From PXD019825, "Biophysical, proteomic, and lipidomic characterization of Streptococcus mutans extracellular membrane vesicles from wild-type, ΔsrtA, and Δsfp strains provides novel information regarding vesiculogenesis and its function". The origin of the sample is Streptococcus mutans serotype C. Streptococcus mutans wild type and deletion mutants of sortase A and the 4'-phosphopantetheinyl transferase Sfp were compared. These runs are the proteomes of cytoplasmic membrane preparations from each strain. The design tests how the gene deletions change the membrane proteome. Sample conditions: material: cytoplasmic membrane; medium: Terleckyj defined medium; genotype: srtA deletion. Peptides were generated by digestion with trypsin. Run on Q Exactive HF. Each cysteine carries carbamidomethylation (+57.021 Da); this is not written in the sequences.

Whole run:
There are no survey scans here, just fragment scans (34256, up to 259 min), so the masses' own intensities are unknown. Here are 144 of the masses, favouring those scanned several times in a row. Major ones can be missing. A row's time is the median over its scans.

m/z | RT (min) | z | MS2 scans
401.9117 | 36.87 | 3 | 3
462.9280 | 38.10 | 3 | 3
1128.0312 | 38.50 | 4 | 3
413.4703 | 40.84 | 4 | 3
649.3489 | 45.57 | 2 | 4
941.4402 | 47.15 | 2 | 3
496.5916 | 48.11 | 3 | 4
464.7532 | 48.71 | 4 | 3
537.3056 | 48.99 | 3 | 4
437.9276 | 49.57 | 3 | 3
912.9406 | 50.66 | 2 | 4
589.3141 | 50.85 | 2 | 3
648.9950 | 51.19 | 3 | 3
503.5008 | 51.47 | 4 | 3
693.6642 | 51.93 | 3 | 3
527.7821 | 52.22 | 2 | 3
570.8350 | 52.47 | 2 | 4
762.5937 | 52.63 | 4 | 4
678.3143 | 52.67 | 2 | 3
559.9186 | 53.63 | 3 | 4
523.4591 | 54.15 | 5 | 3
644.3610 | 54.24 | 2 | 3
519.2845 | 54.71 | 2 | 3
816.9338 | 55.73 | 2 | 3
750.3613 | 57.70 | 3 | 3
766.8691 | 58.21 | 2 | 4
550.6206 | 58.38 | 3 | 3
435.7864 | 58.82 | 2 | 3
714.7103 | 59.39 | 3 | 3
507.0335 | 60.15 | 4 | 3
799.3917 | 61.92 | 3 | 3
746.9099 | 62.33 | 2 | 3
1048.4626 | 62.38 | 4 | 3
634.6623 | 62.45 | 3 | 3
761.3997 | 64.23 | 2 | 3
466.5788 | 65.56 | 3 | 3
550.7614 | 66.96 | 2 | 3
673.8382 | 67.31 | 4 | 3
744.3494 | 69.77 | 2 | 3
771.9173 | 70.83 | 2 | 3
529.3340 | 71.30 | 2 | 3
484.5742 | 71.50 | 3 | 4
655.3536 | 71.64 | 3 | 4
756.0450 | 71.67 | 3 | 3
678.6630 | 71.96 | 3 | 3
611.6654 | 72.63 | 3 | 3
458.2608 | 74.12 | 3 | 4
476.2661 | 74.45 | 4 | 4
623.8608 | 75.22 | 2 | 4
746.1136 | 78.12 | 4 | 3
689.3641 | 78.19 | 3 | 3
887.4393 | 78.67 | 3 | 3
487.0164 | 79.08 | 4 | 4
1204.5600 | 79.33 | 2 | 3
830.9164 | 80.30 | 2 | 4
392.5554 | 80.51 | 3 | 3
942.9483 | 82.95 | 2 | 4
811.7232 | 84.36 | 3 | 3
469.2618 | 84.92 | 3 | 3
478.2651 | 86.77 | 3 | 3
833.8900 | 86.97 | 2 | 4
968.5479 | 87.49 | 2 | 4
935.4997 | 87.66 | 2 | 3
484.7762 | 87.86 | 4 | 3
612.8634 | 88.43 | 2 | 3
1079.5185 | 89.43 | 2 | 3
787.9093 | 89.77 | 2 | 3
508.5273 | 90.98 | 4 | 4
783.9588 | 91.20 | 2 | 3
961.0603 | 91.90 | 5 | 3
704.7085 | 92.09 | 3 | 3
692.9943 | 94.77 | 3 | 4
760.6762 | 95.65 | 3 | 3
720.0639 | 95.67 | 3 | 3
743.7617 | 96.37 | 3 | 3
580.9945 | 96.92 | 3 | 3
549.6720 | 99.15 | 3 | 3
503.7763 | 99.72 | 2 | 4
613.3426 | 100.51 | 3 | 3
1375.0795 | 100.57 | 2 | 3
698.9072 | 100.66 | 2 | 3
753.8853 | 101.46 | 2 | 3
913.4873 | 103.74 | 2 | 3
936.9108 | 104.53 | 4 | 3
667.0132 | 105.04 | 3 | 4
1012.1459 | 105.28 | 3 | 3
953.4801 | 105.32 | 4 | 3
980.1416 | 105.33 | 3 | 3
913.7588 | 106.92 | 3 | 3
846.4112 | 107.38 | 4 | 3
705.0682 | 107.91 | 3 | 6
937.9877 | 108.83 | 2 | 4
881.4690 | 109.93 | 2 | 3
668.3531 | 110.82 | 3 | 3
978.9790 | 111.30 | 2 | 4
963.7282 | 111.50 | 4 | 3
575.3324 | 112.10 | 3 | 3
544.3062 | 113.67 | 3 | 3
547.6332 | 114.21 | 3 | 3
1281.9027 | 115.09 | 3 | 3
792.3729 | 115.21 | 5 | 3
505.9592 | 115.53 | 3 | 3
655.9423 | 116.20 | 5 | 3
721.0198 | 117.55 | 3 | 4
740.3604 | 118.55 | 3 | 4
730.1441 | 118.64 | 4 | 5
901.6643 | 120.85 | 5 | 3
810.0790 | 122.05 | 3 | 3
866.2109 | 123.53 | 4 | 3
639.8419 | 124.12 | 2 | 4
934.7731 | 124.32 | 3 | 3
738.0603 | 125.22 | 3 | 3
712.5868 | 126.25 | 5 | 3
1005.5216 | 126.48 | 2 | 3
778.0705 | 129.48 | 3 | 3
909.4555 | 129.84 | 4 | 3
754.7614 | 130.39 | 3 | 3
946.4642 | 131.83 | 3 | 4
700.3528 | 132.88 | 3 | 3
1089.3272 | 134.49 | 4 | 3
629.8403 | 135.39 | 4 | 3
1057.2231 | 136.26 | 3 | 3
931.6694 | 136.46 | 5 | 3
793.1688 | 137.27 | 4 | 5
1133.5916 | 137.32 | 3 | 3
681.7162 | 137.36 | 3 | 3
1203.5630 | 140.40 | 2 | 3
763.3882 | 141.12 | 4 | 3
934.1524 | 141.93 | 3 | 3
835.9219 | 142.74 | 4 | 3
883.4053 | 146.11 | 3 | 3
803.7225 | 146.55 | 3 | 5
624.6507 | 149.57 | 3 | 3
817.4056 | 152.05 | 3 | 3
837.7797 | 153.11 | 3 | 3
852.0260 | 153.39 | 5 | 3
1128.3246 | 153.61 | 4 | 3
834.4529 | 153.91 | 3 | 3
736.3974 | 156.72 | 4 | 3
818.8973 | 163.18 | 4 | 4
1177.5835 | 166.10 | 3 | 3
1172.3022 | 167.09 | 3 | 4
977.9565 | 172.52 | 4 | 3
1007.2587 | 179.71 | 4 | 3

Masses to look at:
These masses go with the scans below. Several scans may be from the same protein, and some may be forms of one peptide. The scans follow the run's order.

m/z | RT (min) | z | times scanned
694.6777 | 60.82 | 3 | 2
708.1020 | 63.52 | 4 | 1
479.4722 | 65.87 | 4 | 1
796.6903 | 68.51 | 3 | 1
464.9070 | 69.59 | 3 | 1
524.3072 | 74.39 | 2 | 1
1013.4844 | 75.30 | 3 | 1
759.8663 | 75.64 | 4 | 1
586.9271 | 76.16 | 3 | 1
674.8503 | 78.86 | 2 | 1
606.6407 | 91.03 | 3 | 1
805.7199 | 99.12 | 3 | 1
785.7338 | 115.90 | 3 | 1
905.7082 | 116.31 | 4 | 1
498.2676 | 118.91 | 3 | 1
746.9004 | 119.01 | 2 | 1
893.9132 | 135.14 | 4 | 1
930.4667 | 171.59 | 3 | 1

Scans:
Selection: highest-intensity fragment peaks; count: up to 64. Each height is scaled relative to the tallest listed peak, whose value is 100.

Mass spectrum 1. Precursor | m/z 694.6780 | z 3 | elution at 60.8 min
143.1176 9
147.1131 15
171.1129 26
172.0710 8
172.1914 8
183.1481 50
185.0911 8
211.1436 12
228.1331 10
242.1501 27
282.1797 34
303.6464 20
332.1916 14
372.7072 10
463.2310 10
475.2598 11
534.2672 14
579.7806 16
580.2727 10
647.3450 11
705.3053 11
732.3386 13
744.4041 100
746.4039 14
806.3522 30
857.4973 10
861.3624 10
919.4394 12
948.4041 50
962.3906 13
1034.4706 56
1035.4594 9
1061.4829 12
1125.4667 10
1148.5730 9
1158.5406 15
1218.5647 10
Candidates, best first:
#1 NGNMTSKDNYVIPLAMANK via the M+1 peak [secure]
Source protein: Glutathione biosynthesis bifunctional protein GshAB (gshAB, Q8DW15)
Fragment matches:
m/z 147.11: y1 +K
m/z 332.19: y3 +AN
m/z 463.23: y4 +M
m/z 534.27: y5 +A
m/z 647.35: y6 +L
m/z 744.40: y7 +P
m/z 372.71: y7++
m/z 857.50: y8 +I
m/z 172.07: b2 +NG
m/z 962.39: b9
m/z 1125.47: b10 +Y
m/z 282.18: internal-PLA

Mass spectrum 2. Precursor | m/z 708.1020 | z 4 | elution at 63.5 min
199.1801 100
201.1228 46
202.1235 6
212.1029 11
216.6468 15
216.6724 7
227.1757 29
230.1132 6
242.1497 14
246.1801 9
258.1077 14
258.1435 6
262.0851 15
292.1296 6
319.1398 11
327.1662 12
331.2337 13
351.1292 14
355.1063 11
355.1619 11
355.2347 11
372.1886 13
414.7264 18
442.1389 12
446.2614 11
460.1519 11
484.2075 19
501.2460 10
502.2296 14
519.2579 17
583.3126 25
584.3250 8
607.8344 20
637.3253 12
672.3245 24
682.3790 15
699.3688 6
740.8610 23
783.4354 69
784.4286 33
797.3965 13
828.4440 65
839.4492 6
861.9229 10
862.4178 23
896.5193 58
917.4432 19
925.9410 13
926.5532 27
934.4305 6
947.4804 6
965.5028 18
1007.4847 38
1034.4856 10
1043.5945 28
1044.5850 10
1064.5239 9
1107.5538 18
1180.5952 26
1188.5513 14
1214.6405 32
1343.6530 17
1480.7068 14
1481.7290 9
Candidates, best first:
#1 LLQTCSLYQEIHYSQHPQEEVVK [secure]
Source protein: ABC transporter ATP-binding protein (IGS65_002850, A0AAX1K4I5)
Fragment matches:
m/z 246.18: y2 +VK
m/z 828.44: y7
m/z 414.73: y7++
m/z 965.50: y8 +H
m/z 1180.60: y10 +SQ
m/z 1343.65: y11 +Y
m/z 672.32: y11++
m/z 1480.71: y12 +H
m/z 740.86: y12++
m/z 797.40: y13++ +I
m/z 861.92: y14++ +E
m/z 925.94: y15++ +Q
m/z 1007.48: y16++ +Y
m/z 227.18: b2 +LL
m/z 355.23: b3 +Q
m/z 1107.55: b9
m/z 947.48: y8-H2O
m/z 917.44: y15-NH3++
m/z 199.18: a2
m/z 355.16: internal-PQE
m/z 501.25: internal-IHYS

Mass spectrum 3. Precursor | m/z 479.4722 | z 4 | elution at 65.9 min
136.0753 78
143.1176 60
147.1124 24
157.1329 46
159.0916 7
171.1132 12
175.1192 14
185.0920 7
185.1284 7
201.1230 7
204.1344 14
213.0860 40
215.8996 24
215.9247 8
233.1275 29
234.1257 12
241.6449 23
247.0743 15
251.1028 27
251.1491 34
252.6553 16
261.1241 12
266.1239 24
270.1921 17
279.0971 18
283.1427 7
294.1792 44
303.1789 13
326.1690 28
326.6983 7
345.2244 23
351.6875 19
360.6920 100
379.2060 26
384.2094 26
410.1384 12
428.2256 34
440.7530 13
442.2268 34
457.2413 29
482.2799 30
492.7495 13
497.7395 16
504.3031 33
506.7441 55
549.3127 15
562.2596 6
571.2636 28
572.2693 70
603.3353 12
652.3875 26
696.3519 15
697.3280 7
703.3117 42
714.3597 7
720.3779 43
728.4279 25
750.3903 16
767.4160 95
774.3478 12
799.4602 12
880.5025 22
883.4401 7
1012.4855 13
Candidates, best first:
#1 RLPHTDYEEAMDYFK [secure]
Source protein: DUF1700 domain-containing protein (IGS65_000255, A0AAX1K2G3)
Fragment matches:
m/z 147.11: y1 +K
m/z 294.18: y2 +F
m/z 457.24: y3 +Y
m/z 572.27: y4 +D
m/z 703.31: y5 +M
m/z 774.35: y6 +A
m/z 270.19: b2 +RL
m/z 504.30: b4 +PH
m/z 252.66: b4++
m/z 303.18: b5++ +T
m/z 720.38: b6 +D
m/z 360.69: b6++
m/z 883.44: b7 +Y
m/z 442.23: b7++
m/z 1012.49: b8 +E
m/z 506.74: b8++
m/z 571.26: b9++ +E
m/z 175.12: b3-H2O++
m/z 351.69: b6-H2O++
m/z 497.74: b8-H2O++
m/z 562.26: b9-H2O++
m/z 247.07: internal-MD
m/z 251.10: internal-DY-CO
m/z 279.10: internal-DY
m/z 410.14: internal-MDY
m/z 136.08: imm Y

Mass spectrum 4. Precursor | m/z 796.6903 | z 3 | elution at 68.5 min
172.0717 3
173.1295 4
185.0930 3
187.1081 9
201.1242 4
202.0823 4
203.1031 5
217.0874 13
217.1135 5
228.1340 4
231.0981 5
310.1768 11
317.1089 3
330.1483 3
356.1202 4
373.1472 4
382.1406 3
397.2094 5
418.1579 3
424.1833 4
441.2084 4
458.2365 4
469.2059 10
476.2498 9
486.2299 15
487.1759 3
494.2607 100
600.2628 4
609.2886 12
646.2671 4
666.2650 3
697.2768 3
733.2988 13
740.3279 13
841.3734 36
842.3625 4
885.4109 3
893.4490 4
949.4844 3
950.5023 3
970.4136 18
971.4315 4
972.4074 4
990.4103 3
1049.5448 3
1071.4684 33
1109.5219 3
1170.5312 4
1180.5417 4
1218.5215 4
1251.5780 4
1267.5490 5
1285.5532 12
Candidates, best first:
#1 GNSNISTGGDSIDVTETMDPSYK [secure]
Source protein: Glutathione biosynthesis bifunctional protein GshAB (gshAB, Q8DW15)
Fragment matches:
m/z 310.18: y2 +YK
m/z 397.21: y3 +S
m/z 494.26: y4 +P
m/z 609.29: y5 +D
m/z 740.33: y6 +M
m/z 841.37: y7 +T
m/z 970.41: y8 +E
m/z 1071.47: y9 +T
m/z 1170.53: y10 +V
m/z 1285.55: y11 +D
m/z 172.07: b2 +GN
m/z 373.15: b4 +SN
m/z 486.23: b5 +I
m/z 990.41: b11
m/z 1218.52: b13 +ID
m/z 476.25: y4-H2O
m/z 1267.55: y11-H2O
m/z 356.12: b4-NH3
m/z 469.21: b5-NH3
m/z 972.41: b11-H2O
m/z 458.24: a5
m/z 173.13: internal-IS-CO
m/z 185.09: internal-PS
m/z 201.12: internal-IS
m/z 202.08: internal-NS
m/z 203.10: internal-TE-CO
m/z 228.13: internal-NI
m/z 231.10: internal-TE
m/z 317.11: internal-GGDS

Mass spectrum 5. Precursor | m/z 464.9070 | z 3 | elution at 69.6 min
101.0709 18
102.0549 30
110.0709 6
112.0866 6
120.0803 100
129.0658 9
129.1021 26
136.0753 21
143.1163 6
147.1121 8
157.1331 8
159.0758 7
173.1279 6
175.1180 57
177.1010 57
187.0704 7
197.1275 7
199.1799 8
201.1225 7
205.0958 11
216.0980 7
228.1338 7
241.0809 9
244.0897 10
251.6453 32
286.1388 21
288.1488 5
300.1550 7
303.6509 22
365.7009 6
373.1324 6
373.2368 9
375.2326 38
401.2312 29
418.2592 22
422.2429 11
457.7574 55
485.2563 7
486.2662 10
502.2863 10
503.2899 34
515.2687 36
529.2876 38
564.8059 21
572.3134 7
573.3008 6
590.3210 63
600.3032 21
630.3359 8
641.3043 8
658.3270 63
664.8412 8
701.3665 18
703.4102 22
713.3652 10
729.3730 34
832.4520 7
Candidates, best first:
#1 GFLNEELSQTVR [secure]
Source protein: Glutathione biosynthesis bifunctional protein GshAB (gshAB, Q8DW15)
Fragment matches:
m/z 175.12: y1 +R
m/z 375.23: y3 +TV
m/z 503.29: y4 +Q
m/z 590.32: y5 +S
m/z 703.41: y6 +L
m/z 832.45: y7 +E
m/z 205.10: b2 +GF
m/z 486.27: y4-NH3
m/z 572.31: y5-H2O
m/z 573.30: y5-NH3
m/z 177.10: a2
m/z 373.13: internal-NEE
m/z 101.07: imm Q
m/z 102.05: imm E
m/z 112.09: imm R-NH3
m/z 120.08: imm F

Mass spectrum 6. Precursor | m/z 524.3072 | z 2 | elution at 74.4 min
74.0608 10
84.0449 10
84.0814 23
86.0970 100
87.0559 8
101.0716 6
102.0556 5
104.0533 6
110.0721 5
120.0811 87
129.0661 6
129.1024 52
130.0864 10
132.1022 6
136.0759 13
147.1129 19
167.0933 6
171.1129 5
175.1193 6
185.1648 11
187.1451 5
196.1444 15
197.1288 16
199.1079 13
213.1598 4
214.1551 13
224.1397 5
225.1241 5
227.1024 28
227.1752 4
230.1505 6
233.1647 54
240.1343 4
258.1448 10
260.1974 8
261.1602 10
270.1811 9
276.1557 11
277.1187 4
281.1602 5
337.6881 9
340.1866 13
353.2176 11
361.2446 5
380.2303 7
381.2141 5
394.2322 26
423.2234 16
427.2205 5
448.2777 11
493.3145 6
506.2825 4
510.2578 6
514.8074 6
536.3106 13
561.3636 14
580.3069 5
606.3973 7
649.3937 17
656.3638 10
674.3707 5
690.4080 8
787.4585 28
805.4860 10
Candidates, best first:
#1 LFPEISTKI [secure]
Source protein: Glutathione biosynthesis bifunctional protein GshAB (gshAB, Q8DW15)
Fragment matches:
m/z 132.10: y1 +I
m/z 260.20: y2 +K
m/z 361.24: y3 +T
m/z 448.28: y4 +S
m/z 561.36: y5 +I
m/z 690.41: y6 +E
m/z 787.46: y7 +P
m/z 394.23: y7++
m/z 261.16: b2 +LF
m/z 233.16: a2
m/z 199.11: internal-PE-CO
m/z 227.10: internal-PE
m/z 230.15: internal-TK
m/z 340.19: internal-PEI
m/z 427.22: internal-PEIS
m/z 656.36: internal-PEISTK
m/z 74.06: imm T
m/z 84.04: imm E-H2O
m/z 84.08: imm K-NH3
m/z 86.10: imm L/I
m/z 102.06: imm E
m/z 120.08: imm F
Probable co-eluting peptide: QLGVILFEK, charge 2, m/z 523.82; its peaks: y1 147.11, y2 276.16, y3 423.22, y4 536.31, y5 649.39, y7 805.49

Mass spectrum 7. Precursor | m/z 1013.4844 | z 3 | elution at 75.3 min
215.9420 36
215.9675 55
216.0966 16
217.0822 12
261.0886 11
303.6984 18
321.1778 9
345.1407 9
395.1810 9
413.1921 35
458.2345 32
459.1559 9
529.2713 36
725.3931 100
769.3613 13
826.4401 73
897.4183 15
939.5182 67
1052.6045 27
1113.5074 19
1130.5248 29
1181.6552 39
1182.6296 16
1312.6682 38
Candidates, best first:
#1 QFHPYIQTDYSESQMELITPVAHSSK via the M+2 peak [probable]
Source protein: Glutathione biosynthesis bifunctional protein GshAB (gshAB, Q8DW15)
Fragment matches:
m/z 321.18: y3 +SSK
m/z 458.23: y4 +H
m/z 529.27: y5 +A
m/z 725.39: y7 +PV
m/z 826.44: y8 +T
m/z 939.52: y9 +I
m/z 1052.60: y10 +L
m/z 1181.66: y11 +E
m/z 413.19: b3 +QFH
m/z 1130.52: b9
m/z 395.18: b3-H2O
m/z 769.36: b6-NH3
m/z 897.42: b7-NH3
m/z 216.10: internal-SQ
m/z 217.08: internal-TD
m/z 261.09: internal-ME
m/z 345.14: internal-QTD

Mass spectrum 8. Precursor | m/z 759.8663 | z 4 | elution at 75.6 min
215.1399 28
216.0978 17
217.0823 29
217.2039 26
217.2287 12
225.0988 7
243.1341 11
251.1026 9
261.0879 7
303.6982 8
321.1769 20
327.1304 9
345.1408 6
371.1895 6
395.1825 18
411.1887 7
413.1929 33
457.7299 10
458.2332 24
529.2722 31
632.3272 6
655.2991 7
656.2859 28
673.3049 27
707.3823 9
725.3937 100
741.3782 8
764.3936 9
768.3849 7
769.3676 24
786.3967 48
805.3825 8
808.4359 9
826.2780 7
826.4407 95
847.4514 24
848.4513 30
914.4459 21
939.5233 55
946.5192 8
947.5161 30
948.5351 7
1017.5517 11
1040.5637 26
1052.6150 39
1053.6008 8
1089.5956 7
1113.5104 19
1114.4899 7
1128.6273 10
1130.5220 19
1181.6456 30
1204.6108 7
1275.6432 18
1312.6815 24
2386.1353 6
Candidates, best first:
#1 QFHPYIQTDYSESQMELITPVAHSSK [secure]
Source protein: Glutathione biosynthesis bifunctional protein GshAB (gshAB, Q8DW15)
Fragment matches:
m/z 321.18: y3 +SSK
m/z 458.23: y4 +H
m/z 529.27: y5 +A
m/z 725.39: y7 +PV
m/z 826.44: y8 +T
m/z 939.52: y9 +I
m/z 1052.62: y10 +L
m/z 1181.65: y11 +E
m/z 1312.68: y12 +M
m/z 764.39: y14++ +SQ
m/z 413.19: b3 +QFH
m/z 673.30: b5 +PY
m/z 786.40: b6 +I
m/z 914.45: b7 +Q
m/z 457.73: b7++
m/z 1130.52: b9 +TD
m/z 707.38: y7-H2O
m/z 808.44: y8-H2O
m/z 395.18: b3-H2O
m/z 655.30: b5-H2O
m/z 656.29: b5-NH3
m/z 768.38: b6-H2O
m/z 769.37: b6-NH3
m/z 1113.51: b9-NH3
m/z 215.14: internal-IT
m/z 216.10: internal-SQ
m/z 217.08: internal-TD
m/z 225.10: internal-HS
m/z 243.13: internal-EL
m/z 251.10: internal-YS
m/z 261.09: internal-ME
m/z 327.13: internal-QTD-H2O
m/z 345.14: internal-QTD

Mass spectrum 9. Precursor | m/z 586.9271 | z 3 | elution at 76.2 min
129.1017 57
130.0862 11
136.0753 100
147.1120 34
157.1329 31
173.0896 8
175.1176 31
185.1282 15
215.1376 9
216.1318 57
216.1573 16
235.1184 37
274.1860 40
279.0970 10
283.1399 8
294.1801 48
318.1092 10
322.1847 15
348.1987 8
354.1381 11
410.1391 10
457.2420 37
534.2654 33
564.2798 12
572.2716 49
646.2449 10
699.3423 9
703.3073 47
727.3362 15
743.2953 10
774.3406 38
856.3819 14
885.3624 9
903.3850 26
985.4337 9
Compared with scan 3, the neutral mass is about 156.10 Da lighter. Recurring here: that scan's y1, y2, y3, y4, y5 and y6. Moved by the same mass: that scan's b4 to 348.20 (b3 here), b6 to 564.28 (b5 here), b7 to 727.34 (b6 here), b8 to 856.38 (b7 here).
Candidates, best first:
#1 LPHTDYEEAMDYFK [secure]
Source protein: DUF1700 domain-containing protein (IGS65_000255, A0AAX1K2G3)
Fragment matches:
m/z 147.11: y1 +K
m/z 294.18: y2 +F
m/z 457.24: y3 +Y
m/z 572.27: y4 +D
m/z 703.31: y5 +M
m/z 774.34: y6 +A
m/z 903.39: y7 +E
m/z 348.20: b3 +LPH
m/z 564.28: b5 +TD
m/z 727.34: b6 +Y
m/z 856.38: b7 +E
m/z 985.43: b8 +E
m/z 129.10: y1-H2O
m/z 130.09: y1-NH3
m/z 885.36: y7-H2O
m/z 699.34: a6
m/z 235.12: internal-PH
m/z 279.10: internal-DY
m/z 318.11: internal-AMD
m/z 354.14: internal-HTD
m/z 410.14: internal-MDY
m/z 743.30: internal-PHTDYE
m/z 136.08: imm Y

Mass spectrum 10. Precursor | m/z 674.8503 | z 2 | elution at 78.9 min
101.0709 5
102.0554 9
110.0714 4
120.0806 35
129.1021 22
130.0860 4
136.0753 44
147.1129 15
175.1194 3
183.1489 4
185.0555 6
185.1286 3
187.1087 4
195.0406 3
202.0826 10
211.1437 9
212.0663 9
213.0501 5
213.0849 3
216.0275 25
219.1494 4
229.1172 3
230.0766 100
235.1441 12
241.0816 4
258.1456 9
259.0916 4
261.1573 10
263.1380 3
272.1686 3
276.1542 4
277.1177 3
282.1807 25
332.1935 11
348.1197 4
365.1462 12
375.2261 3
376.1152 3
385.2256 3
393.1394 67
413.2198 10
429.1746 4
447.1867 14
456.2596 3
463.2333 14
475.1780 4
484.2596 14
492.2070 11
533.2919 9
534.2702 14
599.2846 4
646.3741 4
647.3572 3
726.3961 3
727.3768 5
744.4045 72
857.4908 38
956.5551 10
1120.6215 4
Candidates, best first:
#1 DNYVIPLAMANK [secure]
Source protein: Glutathione biosynthesis bifunctional protein GshAB (gshAB, Q8DW15)
Fragment matches:
m/z 147.11: y1 +K
m/z 261.16: y2 +N
m/z 332.19: y3 +A
m/z 463.23: y4 +M
m/z 534.27: y5 +A
m/z 647.36: y6 +L
m/z 744.40: y7 +P
m/z 857.49: y8 +I
m/z 956.56: y9 +V
m/z 230.08: b2 +DN
m/z 393.14: b3 +Y
m/z 492.21: b4 +V
m/z 129.10: y1-H2O
m/z 130.09: y1-NH3
m/z 727.38: y7-NH3
m/z 212.07: b2-H2O
m/z 213.05: b2-NH3
m/z 376.12: b3-NH3
m/z 475.18: b4-NH3
m/z 202.08: a2
m/z 365.15: a3
m/z 183.15: internal-IP-CO
m/z 185.13: internal-LA
m/z 211.14: internal-IP
m/z 235.14: internal-YV-CO
m/z 263.14: internal-YV
m/z 282.18: internal-PLA
m/z 413.22: internal-PLAM
m/z 484.26: internal-PLAMA
m/z 136.08: imm Y

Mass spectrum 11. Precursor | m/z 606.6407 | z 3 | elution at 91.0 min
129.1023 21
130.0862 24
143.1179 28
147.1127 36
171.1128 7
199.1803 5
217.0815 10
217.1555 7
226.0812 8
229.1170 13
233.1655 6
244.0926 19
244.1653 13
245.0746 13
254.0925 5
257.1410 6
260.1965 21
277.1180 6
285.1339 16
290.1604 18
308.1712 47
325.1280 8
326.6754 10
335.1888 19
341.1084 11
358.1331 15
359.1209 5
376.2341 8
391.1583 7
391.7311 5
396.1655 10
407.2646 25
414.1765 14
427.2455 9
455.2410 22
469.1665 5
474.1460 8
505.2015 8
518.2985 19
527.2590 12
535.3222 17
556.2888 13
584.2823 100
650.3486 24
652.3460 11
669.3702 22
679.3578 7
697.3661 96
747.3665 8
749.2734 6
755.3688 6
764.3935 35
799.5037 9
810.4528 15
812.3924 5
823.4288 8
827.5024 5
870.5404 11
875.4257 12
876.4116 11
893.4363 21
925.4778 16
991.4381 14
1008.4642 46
Candidates, best first:
#1 GIHFEILDENDQFLK [secure]
Source protein: Glutathione biosynthesis bifunctional protein GshAB (gshAB, Q8DW15)
Fragment matches:
m/z 147.11: y1 +K
m/z 260.20: y2 +L
m/z 407.26: y3 +F
m/z 535.32: y4 +Q
m/z 650.35: y5 +D
m/z 764.39: y6 +N
m/z 893.44: y7 +E
m/z 1008.46: y8 +D
m/z 171.11: b2 +GI
m/z 308.17: b3 +H
m/z 455.24: b4 +F
m/z 584.28: b5 +E
m/z 697.37: b6 +I
m/z 810.45: b7 +L
m/z 925.48: b8 +D
m/z 129.10: y1-H2O
m/z 130.09: y1-NH3
m/z 518.30: y4-NH3
m/z 747.37: y6-NH3
m/z 875.43: y7-H2O
m/z 876.41: y7-NH3
m/z 991.44: y8-NH3
m/z 290.16: b3-H2O
m/z 679.36: b6-H2O
m/z 143.12: a2
m/z 427.25: a4
m/z 556.29: a5
m/z 669.37: a6
m/z 217.08: internal-DE-CO
m/z 226.08: internal-EN-H2O
m/z 229.12: internal-LD
m/z 244.09: internal-EN
m/z 245.07: internal-DE
m/z 257.14: internal-HF-CO
m/z 277.12: internal-FE
m/z 285.13: internal-HF
m/z 341.11: internal-DEN-H2O
m/z 358.13: internal-NDQ
m/z 359.12: internal-DEN
m/z 391.16: internal-DQF
m/z 396.17: internal-HFE-H2O
m/z 414.18: internal-HFE
m/z 474.15: internal-DEND
m/z 505.20: internal-NDQF
m/z 527.26: internal-IHFE

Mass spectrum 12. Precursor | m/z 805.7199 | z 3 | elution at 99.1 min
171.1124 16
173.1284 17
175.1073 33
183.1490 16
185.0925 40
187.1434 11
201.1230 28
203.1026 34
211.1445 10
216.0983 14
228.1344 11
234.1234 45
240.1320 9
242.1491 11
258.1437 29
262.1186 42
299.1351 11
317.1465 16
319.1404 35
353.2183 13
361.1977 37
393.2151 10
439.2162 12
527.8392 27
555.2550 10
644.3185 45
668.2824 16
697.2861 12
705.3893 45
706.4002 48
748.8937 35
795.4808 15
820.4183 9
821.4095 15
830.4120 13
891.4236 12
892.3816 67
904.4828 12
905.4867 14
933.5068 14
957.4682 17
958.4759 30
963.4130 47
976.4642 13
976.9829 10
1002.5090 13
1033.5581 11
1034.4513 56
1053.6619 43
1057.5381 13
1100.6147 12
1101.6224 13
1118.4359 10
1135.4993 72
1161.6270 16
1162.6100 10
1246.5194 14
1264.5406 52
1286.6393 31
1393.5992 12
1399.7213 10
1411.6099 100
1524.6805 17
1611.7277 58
Candidates, best first:
#1 TTNFGLGISIFETAASHNDYEK [secure]
Source protein: Glutathione biosynthesis bifunctional protein GshAB (gshAB, Q8DW15)
Fragment matches:
m/z 439.22: y3 +YEK
m/z 668.28: y5 +ND
m/z 892.38: y7 +SH
m/z 963.41: y8 +A
m/z 1034.45: y9 +A
m/z 1135.50: y10 +T
m/z 1264.54: y11 +E
m/z 1411.61: y12 +F
m/z 1524.68: y13 +I
m/z 1611.73: y14 +S
m/z 891.42: y16++ +GI
m/z 976.46: y18++ +GL
m/z 203.10: b2 +TT
m/z 317.15: b3 +N
m/z 258.14: y2-H2O
m/z 1246.52: y11-H2O
m/z 1393.60: y12-H2O
m/z 185.09: b2-H2O
m/z 299.14: b3-H2O
m/z 175.11: a2
m/z 171.11: internal-GL
m/z 173.13: internal-IS-CO
m/z 201.12: internal-IS
m/z 216.10: internal-TN
m/z 228.13: internal-GLG
m/z 234.12: internal-NF-CO
m/z 262.12: internal-NF
m/z 319.14: internal-NFG

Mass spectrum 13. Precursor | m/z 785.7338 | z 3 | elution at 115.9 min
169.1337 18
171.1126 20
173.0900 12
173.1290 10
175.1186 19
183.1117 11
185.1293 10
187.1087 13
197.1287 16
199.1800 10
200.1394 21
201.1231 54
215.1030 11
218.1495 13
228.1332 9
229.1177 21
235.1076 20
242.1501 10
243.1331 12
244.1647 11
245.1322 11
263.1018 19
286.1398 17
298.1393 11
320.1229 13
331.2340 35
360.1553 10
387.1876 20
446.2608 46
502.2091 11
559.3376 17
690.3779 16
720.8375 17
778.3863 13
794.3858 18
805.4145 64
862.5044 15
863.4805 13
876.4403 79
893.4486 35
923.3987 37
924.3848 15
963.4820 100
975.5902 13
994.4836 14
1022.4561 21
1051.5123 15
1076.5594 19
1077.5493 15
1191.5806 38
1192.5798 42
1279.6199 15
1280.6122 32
Candidates, best first:
#1 FKQAGFDVTGLDLSADMLDLAK [secure]
Source protein: Class I SAM-dependent methyltransferase (IGS65_009400, A0AAX1K2L8)
Fragment matches:
m/z 218.15: y2 +AK
m/z 331.23: y3 +L
m/z 446.26: y4 +D
m/z 559.34: y5 +L
m/z 690.38: y6 +M
m/z 805.41: y7 +D
m/z 876.44: y8 +A
m/z 963.48: y9 +S
m/z 1076.56: y10 +L
m/z 1191.58: y11 +D
m/z 794.39: b7
m/z 893.45: b8 +V
m/z 994.48: b9 +T
m/z 1051.51: b10 +G
m/z 1279.62: b12 +LD
m/z 200.14: y2-H2O
m/z 201.12: y2-NH3
m/z 171.11: internal-GL
m/z 185.13: internal-LA
m/z 187.11: internal-DV-CO
m/z 215.10: internal-DV
m/z 229.12: internal-LD
m/z 235.11: internal-FD-CO
m/z 245.13: internal-ML
m/z 263.10: internal-FD
m/z 286.14: internal-GLD
m/z 320.12: internal-GFD
m/z 360.16: internal-DML
m/z 387.19: internal-TGLD
m/z 1192.58: y11 iso1

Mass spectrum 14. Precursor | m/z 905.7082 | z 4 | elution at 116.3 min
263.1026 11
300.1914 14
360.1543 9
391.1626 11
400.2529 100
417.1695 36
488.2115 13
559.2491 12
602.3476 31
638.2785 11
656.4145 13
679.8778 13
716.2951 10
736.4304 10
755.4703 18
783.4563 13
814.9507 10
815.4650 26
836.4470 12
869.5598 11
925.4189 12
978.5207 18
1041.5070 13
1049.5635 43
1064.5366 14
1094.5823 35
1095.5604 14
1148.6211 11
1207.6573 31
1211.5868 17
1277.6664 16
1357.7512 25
Candidates, best first: no peptide assigned

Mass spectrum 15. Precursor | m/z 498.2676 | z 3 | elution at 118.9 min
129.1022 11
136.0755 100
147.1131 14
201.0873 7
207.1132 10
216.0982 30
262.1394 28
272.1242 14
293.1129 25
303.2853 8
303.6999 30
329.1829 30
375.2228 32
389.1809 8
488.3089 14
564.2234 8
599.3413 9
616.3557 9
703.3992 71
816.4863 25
Candidates, best first:
#1 EAAYEILSQLLDK [secure]
Source protein: DUF1700 domain-containing protein (IGS65_000255, A0AAX1K2G3)
Fragment matches:
m/z 147.11: y1 +K
m/z 262.14: y2 +D
m/z 375.22: y3 +L
m/z 488.31: y4 +L
m/z 703.40: y6 +SQ
m/z 816.49: y7 +L
m/z 201.09: b2 +EA
m/z 272.12: b3 +A
m/z 564.22: b5 +YE
m/z 129.10: y1-H2O
m/z 599.34: y5-NH3
m/z 216.10: internal-SQ
m/z 293.11: internal-YE
m/z 329.18: internal-LSQ
m/z 136.08: imm Y

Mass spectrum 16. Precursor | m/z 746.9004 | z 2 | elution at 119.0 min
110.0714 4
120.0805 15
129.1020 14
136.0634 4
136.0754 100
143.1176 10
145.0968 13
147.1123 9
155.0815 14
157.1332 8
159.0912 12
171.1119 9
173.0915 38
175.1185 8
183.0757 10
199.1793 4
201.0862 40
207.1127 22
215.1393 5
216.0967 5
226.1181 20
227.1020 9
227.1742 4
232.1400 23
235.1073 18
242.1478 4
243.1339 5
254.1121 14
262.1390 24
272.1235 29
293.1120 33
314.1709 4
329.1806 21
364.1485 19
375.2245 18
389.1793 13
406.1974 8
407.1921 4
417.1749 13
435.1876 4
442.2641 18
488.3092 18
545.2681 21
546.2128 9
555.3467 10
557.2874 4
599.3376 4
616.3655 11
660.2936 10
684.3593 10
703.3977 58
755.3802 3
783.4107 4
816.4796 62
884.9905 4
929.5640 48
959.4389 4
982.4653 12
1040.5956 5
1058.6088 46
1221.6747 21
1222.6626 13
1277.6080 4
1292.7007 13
Same neutral mass as scan 15, in a different charge state and at about the same time. Recurring here: that scan's b2, b3, y1, y2, y3, y4, y6 and y7.
Candidates, best first:
#1 EAAYEILSQLLDK [secure]
Source protein: DUF1700 domain-containing protein (IGS65_000255, A0AAX1K2G3)
Fragment matches:
m/z 147.11: y1 +K
m/z 262.14: y2 +D
m/z 375.22: y3 +L
m/z 488.31: y4 +L
m/z 616.37: y5 +Q
m/z 703.40: y6 +S
m/z 816.48: y7 +L
m/z 929.56: y8 +I
m/z 1058.61: y9 +E
m/z 1221.67: y10 +Y
m/z 1292.70: y11 +A
m/z 201.09: b2 +EA
m/z 272.12: b3 +A
m/z 435.19: b4 +Y
m/z 129.10: y1-H2O
m/z 599.34: y5-NH3
m/z 1040.60: y9-H2O
m/z 183.08: b2-H2O
m/z 254.11: b3-H2O
m/z 417.17: b4-H2O
m/z 546.21: b5-H2O
m/z 173.09: a2
m/z 407.19: a4
m/z 199.18: internal-IL-CO
m/z 207.11: internal-AY-CO
m/z 215.14: internal-EI-CO
m/z 216.10: internal-SQ
m/z 227.17: internal-IL
m/z 235.11: internal-AY
m/z 242.15: internal-QL
m/z 243.13: internal-EI
m/z 293.11: internal-YE
m/z 329.18: internal-LSQ
m/z 364.15: internal-AYE
m/z 406.20: internal-YEI
m/z 442.26: internal-ILSQ
m/z 136.08: imm Y

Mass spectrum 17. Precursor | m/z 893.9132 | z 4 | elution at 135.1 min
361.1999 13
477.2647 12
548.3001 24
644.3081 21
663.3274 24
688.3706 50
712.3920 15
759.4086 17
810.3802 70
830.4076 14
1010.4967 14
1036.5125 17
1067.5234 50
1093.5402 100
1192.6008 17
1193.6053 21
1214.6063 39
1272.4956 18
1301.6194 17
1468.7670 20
Candidates, best first: unassigned

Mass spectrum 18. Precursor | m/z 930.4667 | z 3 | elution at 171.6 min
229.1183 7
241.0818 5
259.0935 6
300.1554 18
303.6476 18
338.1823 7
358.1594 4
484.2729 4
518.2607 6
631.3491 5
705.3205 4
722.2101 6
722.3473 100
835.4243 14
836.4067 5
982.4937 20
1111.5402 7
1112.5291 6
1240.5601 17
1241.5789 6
Candidates, best first:
#1 ALDIAFIEDYSVLVEEFIPGTEYR [probable]
Source protein: Glutathione biosynthesis bifunctional protein GshAB (gshAB, Q8DW15)
Fragment matches:
m/z 338.18: y2 +YR
m/z 722.35: y6
m/z 835.42: y7 +I
m/z 982.49: y8 +F
m/z 1111.54: y9 +E
m/z 1240.56: y10 +E
m/z 300.16: b3 +ALD
m/z 484.27: b5 +IA
m/z 631.35: b6 +F
m/z 705.32: y6-NH3
m/z 229.12: internal-LD
m/z 241.08: internal-EE-H2O
m/z 259.09: internal-EE
m/z 358.16: internal-IED

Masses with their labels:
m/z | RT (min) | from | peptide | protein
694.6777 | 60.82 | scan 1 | NGNMTSKDNYVIPLAMANK via the M+1 peak | gshAB
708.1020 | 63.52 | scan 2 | LLQTCSLYQEIHYSQHPQEEVVK | ABC transporter ATP-binding protein (A0AAX1K4I5)
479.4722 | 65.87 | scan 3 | RLPHTDYEEAMDYFK | DUF1700 domain-containing protein (A0AAX1K2G3)
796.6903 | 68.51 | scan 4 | GNSNISTGGDSIDVTETMDPSYK | gshAB
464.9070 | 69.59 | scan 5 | GFLNEELSQTVR | gshAB
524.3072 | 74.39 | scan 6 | LFPEISTKI | gshAB
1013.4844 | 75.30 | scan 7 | QFHPYIQTDYSESQMELITPVAHSSK via the M+2 peak | gshAB
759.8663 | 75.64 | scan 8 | QFHPYIQTDYSESQMELITPVAHSSK | gshAB
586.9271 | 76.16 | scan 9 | LPHTDYEEAMDYFK | DUF1700 domain-containing protein (A0AAX1K2G3)
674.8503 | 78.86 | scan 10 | DNYVIPLAMANK | gshAB
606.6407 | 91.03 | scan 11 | GIHFEILDENDQFLK | gshAB
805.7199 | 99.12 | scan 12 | TTNFGLGISIFETAASHNDYEK | gshAB
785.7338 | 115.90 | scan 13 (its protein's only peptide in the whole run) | FKQAGFDVTGLDLSADMLDLAK | Class I SAM-dependent methyltransferase (A0AAX1K2L8) (rests on one peptide)
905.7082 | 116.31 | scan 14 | unknown | -
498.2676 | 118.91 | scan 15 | EAAYEILSQLLDK | DUF1700 domain-containing protein (A0AAX1K2G3)
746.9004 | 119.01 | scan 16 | EAAYEILSQLLDK | DUF1700 domain-containing protein (A0AAX1K2G3)
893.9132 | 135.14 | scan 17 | unknown | -
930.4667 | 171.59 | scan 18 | ALDIAFIEDYSVLVEEFIPGTEYR | gshAB

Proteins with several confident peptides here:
- Scans 1, 4, 5, 6, 7, 8, 10, 11, 12 and 18: 9 peptides of Glutathione biosynthesis bifunctional protein GshAB (gshAB, Q8DW15). These scans cover residues 50-75, 201-212, 441-455, 467-485, 529-574, 656-678 and 746-754 of its 754 residues.
- Scans 3, 9, 15 and 16: 3 peptides of DUF1700 domain-containing protein (IGS65_000255, A0AAX1K2G3). These scans cover residues 16-30 and 53-65 of its 198 residues.